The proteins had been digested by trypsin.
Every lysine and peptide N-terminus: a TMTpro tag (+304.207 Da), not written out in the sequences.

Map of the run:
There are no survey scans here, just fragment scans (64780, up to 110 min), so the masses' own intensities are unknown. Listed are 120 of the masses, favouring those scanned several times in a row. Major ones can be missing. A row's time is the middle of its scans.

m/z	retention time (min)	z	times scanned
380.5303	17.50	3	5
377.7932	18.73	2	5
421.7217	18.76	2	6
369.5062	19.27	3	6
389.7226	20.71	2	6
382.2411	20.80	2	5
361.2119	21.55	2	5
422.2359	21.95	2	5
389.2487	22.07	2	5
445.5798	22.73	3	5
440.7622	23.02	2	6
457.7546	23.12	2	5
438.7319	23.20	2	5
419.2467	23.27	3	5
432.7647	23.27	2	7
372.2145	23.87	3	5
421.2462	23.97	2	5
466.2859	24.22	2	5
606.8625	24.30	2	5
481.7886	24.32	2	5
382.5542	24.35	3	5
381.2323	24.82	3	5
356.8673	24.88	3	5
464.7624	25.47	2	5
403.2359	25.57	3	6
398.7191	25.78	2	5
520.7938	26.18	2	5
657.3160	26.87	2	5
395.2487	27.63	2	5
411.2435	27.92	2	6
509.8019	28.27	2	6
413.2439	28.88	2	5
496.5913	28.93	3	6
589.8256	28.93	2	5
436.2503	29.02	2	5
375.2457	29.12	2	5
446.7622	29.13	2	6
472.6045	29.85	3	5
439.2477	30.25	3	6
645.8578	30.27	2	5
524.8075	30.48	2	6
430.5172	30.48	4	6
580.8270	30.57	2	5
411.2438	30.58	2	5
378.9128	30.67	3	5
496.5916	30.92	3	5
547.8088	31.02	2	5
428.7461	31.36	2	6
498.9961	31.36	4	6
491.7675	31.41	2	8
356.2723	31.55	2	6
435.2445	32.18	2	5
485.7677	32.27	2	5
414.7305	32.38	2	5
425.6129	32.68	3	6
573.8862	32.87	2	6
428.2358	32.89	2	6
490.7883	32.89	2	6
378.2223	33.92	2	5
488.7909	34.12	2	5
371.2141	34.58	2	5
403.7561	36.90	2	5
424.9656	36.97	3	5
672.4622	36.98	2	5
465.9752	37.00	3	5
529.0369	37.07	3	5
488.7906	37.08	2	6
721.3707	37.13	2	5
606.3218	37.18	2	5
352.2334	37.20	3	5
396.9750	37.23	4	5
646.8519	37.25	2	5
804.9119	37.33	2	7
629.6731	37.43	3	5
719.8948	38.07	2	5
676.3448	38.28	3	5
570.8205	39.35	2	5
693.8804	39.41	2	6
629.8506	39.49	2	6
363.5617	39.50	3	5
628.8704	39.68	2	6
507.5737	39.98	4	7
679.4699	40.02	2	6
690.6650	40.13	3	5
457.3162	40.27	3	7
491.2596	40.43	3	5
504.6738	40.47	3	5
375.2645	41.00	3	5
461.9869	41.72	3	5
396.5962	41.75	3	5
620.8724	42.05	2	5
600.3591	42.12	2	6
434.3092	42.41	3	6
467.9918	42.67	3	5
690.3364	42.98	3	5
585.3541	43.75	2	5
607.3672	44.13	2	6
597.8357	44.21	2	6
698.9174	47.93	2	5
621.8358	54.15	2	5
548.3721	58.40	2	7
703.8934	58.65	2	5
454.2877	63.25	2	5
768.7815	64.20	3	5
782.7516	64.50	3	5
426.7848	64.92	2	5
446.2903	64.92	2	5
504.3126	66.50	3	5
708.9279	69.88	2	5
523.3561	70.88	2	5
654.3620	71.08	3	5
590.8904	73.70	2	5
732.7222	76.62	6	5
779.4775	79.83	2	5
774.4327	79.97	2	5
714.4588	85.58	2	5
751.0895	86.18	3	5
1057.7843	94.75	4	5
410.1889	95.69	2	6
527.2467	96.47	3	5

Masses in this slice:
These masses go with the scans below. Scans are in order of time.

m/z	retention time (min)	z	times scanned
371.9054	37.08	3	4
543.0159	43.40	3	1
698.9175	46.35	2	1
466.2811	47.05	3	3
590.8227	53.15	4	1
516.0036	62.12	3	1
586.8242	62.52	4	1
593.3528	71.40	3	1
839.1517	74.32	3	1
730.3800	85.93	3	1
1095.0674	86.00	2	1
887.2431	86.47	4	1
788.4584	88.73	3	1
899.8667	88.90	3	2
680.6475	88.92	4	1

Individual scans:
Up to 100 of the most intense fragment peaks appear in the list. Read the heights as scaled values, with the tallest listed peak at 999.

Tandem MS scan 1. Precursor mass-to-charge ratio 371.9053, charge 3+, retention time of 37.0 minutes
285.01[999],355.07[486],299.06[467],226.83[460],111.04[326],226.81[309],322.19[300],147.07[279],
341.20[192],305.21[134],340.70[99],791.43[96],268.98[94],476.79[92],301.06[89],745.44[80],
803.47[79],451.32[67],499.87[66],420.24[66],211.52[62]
Likeliest peptide: unknown

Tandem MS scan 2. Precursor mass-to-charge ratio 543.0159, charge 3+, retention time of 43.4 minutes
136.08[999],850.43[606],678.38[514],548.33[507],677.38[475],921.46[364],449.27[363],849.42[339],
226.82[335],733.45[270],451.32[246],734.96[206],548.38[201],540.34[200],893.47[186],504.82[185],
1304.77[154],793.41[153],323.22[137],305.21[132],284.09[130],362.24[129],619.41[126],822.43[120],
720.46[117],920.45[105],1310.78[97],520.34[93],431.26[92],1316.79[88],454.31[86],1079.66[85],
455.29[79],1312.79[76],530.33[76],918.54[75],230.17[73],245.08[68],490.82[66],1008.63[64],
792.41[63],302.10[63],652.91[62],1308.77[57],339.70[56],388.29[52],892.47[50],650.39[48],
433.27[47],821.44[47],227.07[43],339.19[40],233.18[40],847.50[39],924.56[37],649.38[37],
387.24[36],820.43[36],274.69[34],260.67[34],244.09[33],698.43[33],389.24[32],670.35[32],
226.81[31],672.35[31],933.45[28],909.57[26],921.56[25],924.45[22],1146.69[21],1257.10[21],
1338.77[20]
Likeliest peptide: KEAAAPK [0.75] or other [0.25]
Labelled peaks:
- y2 2+, 274.69
- whole tag, 305.21
- y1, 451.32
- b4 2+, 504.82
- b5 2+, 540.34
- y2, 548.38
- y3, 619.41
- b4, 1008.63
- b5, 1079.66

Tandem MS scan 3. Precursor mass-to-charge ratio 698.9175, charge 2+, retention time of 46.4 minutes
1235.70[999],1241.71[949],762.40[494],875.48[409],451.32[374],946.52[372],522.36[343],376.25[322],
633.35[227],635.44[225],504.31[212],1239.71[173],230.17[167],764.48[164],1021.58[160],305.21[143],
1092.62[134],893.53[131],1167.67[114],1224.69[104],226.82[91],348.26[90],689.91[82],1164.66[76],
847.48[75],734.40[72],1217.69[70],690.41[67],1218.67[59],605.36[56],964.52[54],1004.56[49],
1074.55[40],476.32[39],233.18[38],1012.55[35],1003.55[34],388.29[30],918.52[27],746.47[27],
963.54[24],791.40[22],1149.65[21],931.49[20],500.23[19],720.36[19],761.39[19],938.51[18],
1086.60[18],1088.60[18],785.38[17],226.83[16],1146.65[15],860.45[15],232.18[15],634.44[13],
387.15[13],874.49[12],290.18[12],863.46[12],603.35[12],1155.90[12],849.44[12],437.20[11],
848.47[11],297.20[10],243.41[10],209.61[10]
Likeliest peptide: AQEELAK [0.99]
Labelled peaks:
- whole tag, 305.21
- a1, 348.26
- b1, 376.25
- internal QEE, 387.15
- y1, 451.32
- a2, 476.32
- internal QEEL, 500.23
- b2, 504.31
- y2, 522.36
- a3, 605.36
- b3, 633.35
- y3, 635.44
- p-H2O 2+, 689.91
- p-NH3 2+, 690.41
- a4, 734.40
- y4-H2O, 746.47
- b4, 762.40
- y4, 764.48
- a5, 847.48
- b5, 875.48
- y5, 893.53
- a6, 918.52
- b6, 946.52
- y6-NH3, 1004.56
- y6, 1021.58

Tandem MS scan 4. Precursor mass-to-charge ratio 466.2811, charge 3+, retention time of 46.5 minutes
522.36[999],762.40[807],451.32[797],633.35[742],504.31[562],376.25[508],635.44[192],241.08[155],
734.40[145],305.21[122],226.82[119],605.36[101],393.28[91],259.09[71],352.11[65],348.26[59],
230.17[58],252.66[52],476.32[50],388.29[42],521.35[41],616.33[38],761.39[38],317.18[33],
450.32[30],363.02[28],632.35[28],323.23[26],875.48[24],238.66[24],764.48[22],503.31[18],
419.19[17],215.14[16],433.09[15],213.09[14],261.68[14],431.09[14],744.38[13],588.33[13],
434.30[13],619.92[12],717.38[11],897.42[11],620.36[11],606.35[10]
Same neutral mass as scan 3, in a different charge state and at about the same time. Recurring here: scan 3's b2, b3, b4, b5, y1, y2, y3 and y4.
Likeliest peptide: AQEELAK [0.98]
Labelled peaks:
- internal EE-H2O, 241.08
- internal EE, 259.09
- y2 2+, 261.68
- whole tag, 305.21
- a1, 348.26
- b1, 376.25
- y1-NH3, 434.30
- y1, 451.32
- a2, 476.32
- b2, 504.31
- y2, 522.36
- a3, 605.36
- b3-NH3, 616.33
- b3, 633.35
- y3, 635.44
- a4, 734.40
- b4-H2O, 744.38
- b4, 762.40
- y4, 764.48
- b5, 875.48

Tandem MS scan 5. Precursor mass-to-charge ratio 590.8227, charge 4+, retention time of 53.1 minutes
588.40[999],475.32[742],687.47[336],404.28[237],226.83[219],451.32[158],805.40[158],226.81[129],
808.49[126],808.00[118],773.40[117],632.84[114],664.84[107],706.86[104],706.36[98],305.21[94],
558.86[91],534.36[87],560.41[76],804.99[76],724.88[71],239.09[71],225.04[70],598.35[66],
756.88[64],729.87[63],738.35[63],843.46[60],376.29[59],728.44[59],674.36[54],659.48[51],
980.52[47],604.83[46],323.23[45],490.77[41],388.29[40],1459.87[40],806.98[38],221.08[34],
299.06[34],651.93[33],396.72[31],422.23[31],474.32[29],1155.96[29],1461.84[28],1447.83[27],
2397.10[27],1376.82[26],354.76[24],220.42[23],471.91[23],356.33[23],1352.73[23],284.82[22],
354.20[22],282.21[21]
Likeliest peptide: VALVPTM[+15.9949]GNLHDGHM[+15.9949]K [0.99]
Labelled peaks:
- whole tag, 305.21
- a1, 376.29
- y4 2+, 396.72
- b1, 404.28
- y1, 451.32
- b2, 475.32
- y2-CH4SO, 534.36
- a3, 560.41
- b3, 588.40
- y2, 598.35
- y9-CH4SO 2+, 632.84
- a4, 659.48
- y9 2+, 664.84
- b4, 687.47
- y10-CH4SO 2+, 706.36
- y10-CH4SO 2+ M+1, 706.86
- y4-CH4SO, 728.44
- y10 2+, 738.35
- y5-CH4SO, 843.46
- y6-CH4SO, 980.52

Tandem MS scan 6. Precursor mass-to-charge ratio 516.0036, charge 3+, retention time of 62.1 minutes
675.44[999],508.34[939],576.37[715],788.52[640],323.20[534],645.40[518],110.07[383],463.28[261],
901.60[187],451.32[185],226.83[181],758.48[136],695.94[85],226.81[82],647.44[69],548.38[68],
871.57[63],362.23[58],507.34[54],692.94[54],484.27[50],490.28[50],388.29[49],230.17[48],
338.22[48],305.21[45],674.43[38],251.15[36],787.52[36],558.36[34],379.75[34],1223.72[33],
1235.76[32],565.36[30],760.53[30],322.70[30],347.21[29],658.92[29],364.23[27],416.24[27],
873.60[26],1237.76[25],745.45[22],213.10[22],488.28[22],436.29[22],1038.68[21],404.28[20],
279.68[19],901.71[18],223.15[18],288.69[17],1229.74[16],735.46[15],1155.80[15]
Likeliest peptide: GTIVLLHGK [0.99]
Labelled peaks:
- imm(H), 110.07
- internal LH-CO, 223.15
- internal LH, 251.15
- whole tag, 305.21
- y3 2+, 323.20
- b1, 362.23
- internal LLH, 364.23
- y4 2+, 379.75
- y5 2+, 436.29
- y1, 451.32
- b2, 463.28
- y2, 508.34
- b3-H2O, 558.36
- b3, 576.37
- y3, 645.40
- a4, 647.44
- b4, 675.44
- y4, 758.48
- a5, 760.53
- b5, 788.52
- y5, 871.57
- a6, 873.60
- b6, 901.60

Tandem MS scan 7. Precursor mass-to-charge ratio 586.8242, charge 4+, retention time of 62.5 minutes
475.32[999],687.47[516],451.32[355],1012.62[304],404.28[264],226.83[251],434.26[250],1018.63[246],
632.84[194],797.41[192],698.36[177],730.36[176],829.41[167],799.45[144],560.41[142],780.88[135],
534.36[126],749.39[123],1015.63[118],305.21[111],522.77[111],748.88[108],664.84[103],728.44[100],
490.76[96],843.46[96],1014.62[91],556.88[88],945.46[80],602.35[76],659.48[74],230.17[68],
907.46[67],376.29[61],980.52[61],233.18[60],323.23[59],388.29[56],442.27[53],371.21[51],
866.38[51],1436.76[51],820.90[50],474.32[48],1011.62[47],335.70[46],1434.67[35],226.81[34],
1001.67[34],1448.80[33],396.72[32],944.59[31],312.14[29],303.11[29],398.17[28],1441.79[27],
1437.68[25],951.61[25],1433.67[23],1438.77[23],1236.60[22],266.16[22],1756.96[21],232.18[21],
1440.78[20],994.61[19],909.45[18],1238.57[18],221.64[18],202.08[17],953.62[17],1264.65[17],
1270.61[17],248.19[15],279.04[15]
Against scan 5, the neutral mass is about 15.99 Da lighter. Shared peaks include scan 5's b1, b2, b4, y1, y4 2+ and y9 2+. Moved by the same mass, divided by the ion's charge: scan 5's y10 2+ to 730.36.
Likeliest peptide: VALVPTMGNLHDGHM[+15.9949]K [0.99]
Labelled peaks:
- internal MGN, 303.11
- whole tag, 305.21
- a1, 376.29
- y4 2+, 396.72
- b1, 404.28
- y1, 451.32
- b2, 475.32
- y6-CH4SO 2+, 490.76
- y6 2+, 522.77
- y2-CH4SO, 534.36
- a3, 560.41
- y9-CH4SO 2+, 632.84
- a4, 659.48
- y9 2+, 664.84
- b4, 687.47
- y10-CH4SO 2+, 698.36
- y4-CH4SO, 728.44
- y10 2+, 730.36
- y11-CH4SO 2+, 748.88
- y11-CH4SO 2+ M+1, 749.39
- y11 2+, 780.88
- y12-CH4SO 2+, 797.41
- y12-NH3 2+, 820.90
- y12 2+, 829.41
- y5-CH4SO, 843.46
- y5, 907.46
- y6-CH4SO, 980.52

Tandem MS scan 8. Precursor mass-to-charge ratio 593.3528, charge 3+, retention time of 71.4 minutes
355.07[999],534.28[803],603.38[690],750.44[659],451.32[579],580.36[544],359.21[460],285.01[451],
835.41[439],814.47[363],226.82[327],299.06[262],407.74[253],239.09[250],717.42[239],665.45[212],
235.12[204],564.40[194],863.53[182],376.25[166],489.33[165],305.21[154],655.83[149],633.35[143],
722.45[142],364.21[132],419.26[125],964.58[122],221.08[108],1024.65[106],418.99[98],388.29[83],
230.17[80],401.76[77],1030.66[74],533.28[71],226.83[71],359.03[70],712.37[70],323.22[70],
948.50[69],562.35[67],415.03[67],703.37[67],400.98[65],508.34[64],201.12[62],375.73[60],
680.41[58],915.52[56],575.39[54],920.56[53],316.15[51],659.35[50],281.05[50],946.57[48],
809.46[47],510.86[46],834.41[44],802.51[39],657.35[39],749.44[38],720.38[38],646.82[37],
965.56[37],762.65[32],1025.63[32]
Likeliest peptide: ALNFLTPHQ[+0.9840]K [0.99]
Labelled peaks:
- whole tag, 305.21
- y3 2+, 359.21
- b1, 376.25
- y4 2+, 407.74
- y1, 451.32
- b2, 489.33
- y2-H2O, 562.35
- a3, 575.39
- y2, 580.36
- b3, 603.38
- y3, 717.42
- a4, 722.45
- b4, 750.44
- y4, 814.47
- b5, 863.53
- y5, 915.52
- b6-H2O, 946.57
- b6, 964.58

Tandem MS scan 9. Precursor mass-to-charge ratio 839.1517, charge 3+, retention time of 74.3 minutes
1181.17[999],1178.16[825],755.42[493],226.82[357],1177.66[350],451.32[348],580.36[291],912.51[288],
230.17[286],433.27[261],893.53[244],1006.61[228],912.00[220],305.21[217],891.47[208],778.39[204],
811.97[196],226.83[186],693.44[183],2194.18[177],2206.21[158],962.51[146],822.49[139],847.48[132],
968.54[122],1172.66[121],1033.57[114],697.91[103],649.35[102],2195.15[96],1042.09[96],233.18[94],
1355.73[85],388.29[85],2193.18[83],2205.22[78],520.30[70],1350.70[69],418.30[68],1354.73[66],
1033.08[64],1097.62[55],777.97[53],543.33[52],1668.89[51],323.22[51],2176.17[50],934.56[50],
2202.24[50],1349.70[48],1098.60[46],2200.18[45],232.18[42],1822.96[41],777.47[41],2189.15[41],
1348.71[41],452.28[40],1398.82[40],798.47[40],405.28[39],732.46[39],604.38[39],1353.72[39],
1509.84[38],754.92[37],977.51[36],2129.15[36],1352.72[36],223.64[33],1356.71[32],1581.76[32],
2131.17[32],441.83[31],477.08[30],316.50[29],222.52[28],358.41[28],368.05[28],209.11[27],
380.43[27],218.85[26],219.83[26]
Likeliest peptide: QSEELAKDIAEIEK [0.99]
Labelled peaks:
- whole tag, 305.21
- a1, 405.28
- b1, 433.27
- y1, 451.32
- b2, 520.30
- y2, 580.36
- b3, 649.35
- y3, 693.44
- b7 2+, 697.91
- internal LAKD, 732.46
- b8 2+, 755.42
- y8 2+, 777.47
- y8 2+ M+1, 777.97
- b4, 778.39
- b9 2+, 811.97
- y4, 822.49
- b10 2+, 847.48
- b5, 891.47
- y5, 893.53
- b11 2+, 912.00
- b11 2+ M+1, 912.51
- b6, 962.51
- b12 2+, 968.54
- y6, 1006.61
- b13 2+, 1033.08
- y13-NH3 2+, 1033.57
- y13 2+, 1042.09
- b8, 1509.84

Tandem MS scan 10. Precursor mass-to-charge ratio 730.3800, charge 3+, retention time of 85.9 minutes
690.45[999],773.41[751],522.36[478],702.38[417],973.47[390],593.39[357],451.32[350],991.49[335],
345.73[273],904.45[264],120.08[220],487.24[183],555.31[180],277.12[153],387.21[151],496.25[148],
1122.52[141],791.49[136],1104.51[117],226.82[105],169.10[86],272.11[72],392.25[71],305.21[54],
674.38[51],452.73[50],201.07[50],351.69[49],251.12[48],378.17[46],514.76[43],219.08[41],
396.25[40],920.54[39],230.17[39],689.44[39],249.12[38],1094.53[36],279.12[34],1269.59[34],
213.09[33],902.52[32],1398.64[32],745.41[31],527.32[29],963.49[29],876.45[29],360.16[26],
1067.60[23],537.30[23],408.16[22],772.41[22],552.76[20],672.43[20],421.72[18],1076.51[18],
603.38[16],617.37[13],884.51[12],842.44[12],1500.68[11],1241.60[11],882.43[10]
Likeliest peptide: SYFAMSMFETPAAK [0.99]
Labelled peaks:
- imm(F), 120.08
- internal PA, 169.10
- internal MS-H2O, 201.07
- internal MS, 219.08
- internal FE-CO, 249.12
- internal MF-CO, 251.12
- internal FE, 277.12
- internal MF, 279.12
- whole tag, 305.21
- y4 2+, 345.73
- internal FET-H2O, 360.16
- internal FET, 378.17
- b1, 392.25
- y5 2+, 396.25
- internal MFE, 408.16
- y1, 451.32
- y2, 522.36
- a2, 527.32
- b2-H2O, 537.30
- b2, 555.31
- y3, 593.39
- y4-H2O, 672.43
- a3, 674.38
- y4, 690.45
- b3, 702.38
- a4, 745.41
- b4, 773.41
- y5, 791.49
- a5, 876.45
- y6-H2O, 902.52
- b5, 904.45
- y6, 920.54
- a6, 963.49
- b6-H2O, 973.47
- b6, 991.49
- y7, 1067.60
- a7, 1094.53
- b7-H2O, 1104.51
- b7, 1122.52
- a8, 1241.60
- b8, 1269.59
- b9, 1398.64

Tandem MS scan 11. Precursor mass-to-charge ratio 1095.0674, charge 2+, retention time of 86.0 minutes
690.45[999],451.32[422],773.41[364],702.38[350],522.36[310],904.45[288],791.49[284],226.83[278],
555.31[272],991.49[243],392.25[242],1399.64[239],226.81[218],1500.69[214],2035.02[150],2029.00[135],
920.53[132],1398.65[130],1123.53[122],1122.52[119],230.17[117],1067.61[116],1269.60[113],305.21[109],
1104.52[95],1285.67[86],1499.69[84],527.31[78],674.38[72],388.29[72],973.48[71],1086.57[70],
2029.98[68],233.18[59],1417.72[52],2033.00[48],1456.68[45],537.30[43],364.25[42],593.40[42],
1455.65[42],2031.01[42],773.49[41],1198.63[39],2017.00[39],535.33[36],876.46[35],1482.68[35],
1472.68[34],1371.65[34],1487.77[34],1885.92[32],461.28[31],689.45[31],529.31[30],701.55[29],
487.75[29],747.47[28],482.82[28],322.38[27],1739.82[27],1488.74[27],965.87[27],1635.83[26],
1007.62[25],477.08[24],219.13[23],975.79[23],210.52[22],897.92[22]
The same neutral mass as scan 10, at another charge and at about the same time. Shared peaks include that scan's b9, y1, y2, y3, y4, y5, y6 and y7.
Likeliest peptide: SYFAMSMFETPAAK [0.99]
Labelled peaks:
- whole tag, 305.21
- a1, 364.25
- b1, 392.25
- y1, 451.32
- y2, 522.36
- a2, 527.31
- b2-H2O, 537.30
- b2, 555.31
- y3, 593.40
- a3, 674.38
- y4, 690.45
- b3, 702.38
- b4, 773.41
- y5, 791.49
- a5, 876.46
- b5, 904.45
- y6, 920.53
- b6-H2O, 973.48
- b6, 991.49
- y7, 1067.61
- b7-H2O, 1104.52
- b7, 1122.52
- b7 M+1, 1123.53
- y8, 1198.63
- b8, 1269.60
- y9, 1285.67
- b9, 1398.65
- y11, 1487.77
- b10, 1499.69

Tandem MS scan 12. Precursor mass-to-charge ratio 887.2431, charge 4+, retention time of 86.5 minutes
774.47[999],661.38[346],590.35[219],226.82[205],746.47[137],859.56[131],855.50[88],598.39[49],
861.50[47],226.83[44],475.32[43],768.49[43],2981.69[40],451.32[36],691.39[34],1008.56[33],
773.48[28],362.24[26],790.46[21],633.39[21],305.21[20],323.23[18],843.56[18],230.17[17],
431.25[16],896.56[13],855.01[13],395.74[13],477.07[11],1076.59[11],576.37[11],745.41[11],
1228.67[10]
Likeliest peptide: no reliable match

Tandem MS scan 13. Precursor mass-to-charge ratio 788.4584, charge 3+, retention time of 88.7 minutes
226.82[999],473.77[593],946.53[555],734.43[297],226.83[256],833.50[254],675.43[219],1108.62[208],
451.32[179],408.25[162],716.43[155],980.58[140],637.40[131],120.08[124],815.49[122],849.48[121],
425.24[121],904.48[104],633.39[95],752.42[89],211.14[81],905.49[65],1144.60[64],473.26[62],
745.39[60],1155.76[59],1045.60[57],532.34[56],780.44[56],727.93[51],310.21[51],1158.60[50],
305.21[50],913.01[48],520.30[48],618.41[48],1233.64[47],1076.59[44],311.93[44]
Likeliest peptide: QSLTVFQPLVPPDWK [0.99]
Labelled peaks:
- imm(F), 120.08
- internal PL, 211.14
- whole tag, 305.21
- internal PLV, 310.21
- y4 2+, 425.24
- y1, 451.32
- y5 2+, 473.77
- b2, 520.30
- b3, 633.39
- y2, 637.40
- b4-H2O, 716.43
- b4, 734.43
- y3, 752.42
- b5-H2O, 815.49
- b5, 833.50
- y4, 849.48
- y5, 946.53
- b6, 980.58
- y6, 1045.60
- b7, 1108.62

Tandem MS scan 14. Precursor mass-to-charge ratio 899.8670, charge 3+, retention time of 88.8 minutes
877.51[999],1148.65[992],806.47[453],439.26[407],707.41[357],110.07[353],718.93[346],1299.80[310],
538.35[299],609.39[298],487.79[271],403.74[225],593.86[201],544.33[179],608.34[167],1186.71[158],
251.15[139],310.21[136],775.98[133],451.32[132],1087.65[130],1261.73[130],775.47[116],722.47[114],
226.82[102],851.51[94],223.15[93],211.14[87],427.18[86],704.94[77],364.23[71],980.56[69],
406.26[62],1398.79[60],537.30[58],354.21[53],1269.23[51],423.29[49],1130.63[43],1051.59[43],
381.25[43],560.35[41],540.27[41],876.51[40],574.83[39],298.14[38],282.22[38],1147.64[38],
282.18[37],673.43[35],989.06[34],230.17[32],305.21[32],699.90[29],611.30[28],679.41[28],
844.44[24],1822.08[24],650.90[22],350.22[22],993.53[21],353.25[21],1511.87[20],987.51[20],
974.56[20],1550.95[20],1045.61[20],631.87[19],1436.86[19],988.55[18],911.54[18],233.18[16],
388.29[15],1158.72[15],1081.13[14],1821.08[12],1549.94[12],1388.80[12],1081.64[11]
Likeliest peptide: TMAVVAPLVLHLPAEEIASK [0.99]
Labelled peaks:
- imm(H), 110.07
- internal PL, 211.14
- internal LH-CO, 223.15
- internal LH, 251.15
- internal APL, 282.18
- internal PAE, 298.14
- whole tag, 305.21
- internal PLV, 310.21
- internal VLH, 350.22
- internal LHL, 364.23
- internal VAPL, 381.25
- b1, 406.26
- internal PLVL, 423.29
- internal PAEE, 427.18
- y1, 451.32
- b2, 537.30
- y2, 538.35
- internal PAEEI, 540.27
- internal PLVLH, 560.35
- y8 2+, 574.83
- b3, 608.34
- y3, 609.39
- internal PAEEIA, 611.30
- internal PLVLHL, 673.43
- a4, 679.41
- y10 2+, 699.90
- b4, 707.41
- b11 2+, 718.93
- y4, 722.47
- b12 2+, 775.47
- b12 2+ M+1, 775.98
- b5, 806.47
- y5, 851.51
- b6, 877.51
- b7, 974.56
- y6, 980.56
- y7, 1051.59
- b8, 1087.65
- y8-H2O, 1130.63
- y8, 1148.65
- a9, 1158.72
- b9, 1186.71
- y9, 1261.73
- b10, 1299.80
- y10, 1398.79
- b11, 1436.86
- y11, 1511.87
- b12, 1549.94
- b12 M+1, 1550.95
- y14, 1821.08
- y14 M+1, 1822.08

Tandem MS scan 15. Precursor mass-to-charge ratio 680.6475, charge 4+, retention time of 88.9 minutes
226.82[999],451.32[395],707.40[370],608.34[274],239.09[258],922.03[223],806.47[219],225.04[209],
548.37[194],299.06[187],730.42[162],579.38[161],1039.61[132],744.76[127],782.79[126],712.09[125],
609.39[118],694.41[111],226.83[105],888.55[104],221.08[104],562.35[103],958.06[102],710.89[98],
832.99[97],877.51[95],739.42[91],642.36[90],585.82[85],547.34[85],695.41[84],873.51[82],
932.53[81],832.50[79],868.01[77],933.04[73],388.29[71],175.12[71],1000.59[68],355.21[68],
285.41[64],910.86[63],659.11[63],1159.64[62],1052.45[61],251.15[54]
Against scan 14, this peptide measures about 21.98 Da heavier. Recurring here: scan 14's b3, b4, b5, b6, y1 and y3. Shifted by that mass, divided by the ion's charge: that scan's y5 to 873.51, y8 2+ to 585.82, y10 2+ to 710.89.
Likeliest peptide: TMAVVAPLVLHLPAEEIASK with a sodium ion in place of a proton (+21.982 Da) (unlocalised) [0.90]
Labelled peaks:
- y1, 451.32
- y8 2+, 585.82
- b3, 608.34
- y3, 609.39
- y9 2+, 642.36
- b4, 707.40
- y10 2+, 710.89
- b5, 806.47
- y5, 873.51
- b6, 877.51
- y14 2+, 922.03

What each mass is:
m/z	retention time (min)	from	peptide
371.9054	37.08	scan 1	not assigned
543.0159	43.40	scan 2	KEAAAPK (uncertain)
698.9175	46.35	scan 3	AQEELAK
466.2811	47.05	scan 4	AQEELAK
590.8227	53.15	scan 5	VALVPTM[+15.9949]GNLHDGHM[+15.9949]K
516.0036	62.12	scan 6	GTIVLLHGK
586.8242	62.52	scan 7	VALVPTMGNLHDGHM[+15.9949]K
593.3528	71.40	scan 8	ALNFLTPHQ[+0.9840]K
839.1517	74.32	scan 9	QSEELAKDIAEIEK
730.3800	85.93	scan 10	SYFAMSMFETPAAK
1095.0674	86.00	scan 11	SYFAMSMFETPAAK
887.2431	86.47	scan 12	not assigned
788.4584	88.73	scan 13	QSLTVFQPLVPPDWK
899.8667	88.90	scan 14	TMAVVAPLVLHLPAEEIASK
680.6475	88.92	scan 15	TMAVVAPLVLHLPAEEIASK + a sodium ion in place of a proton (+21.982 Da) (site open)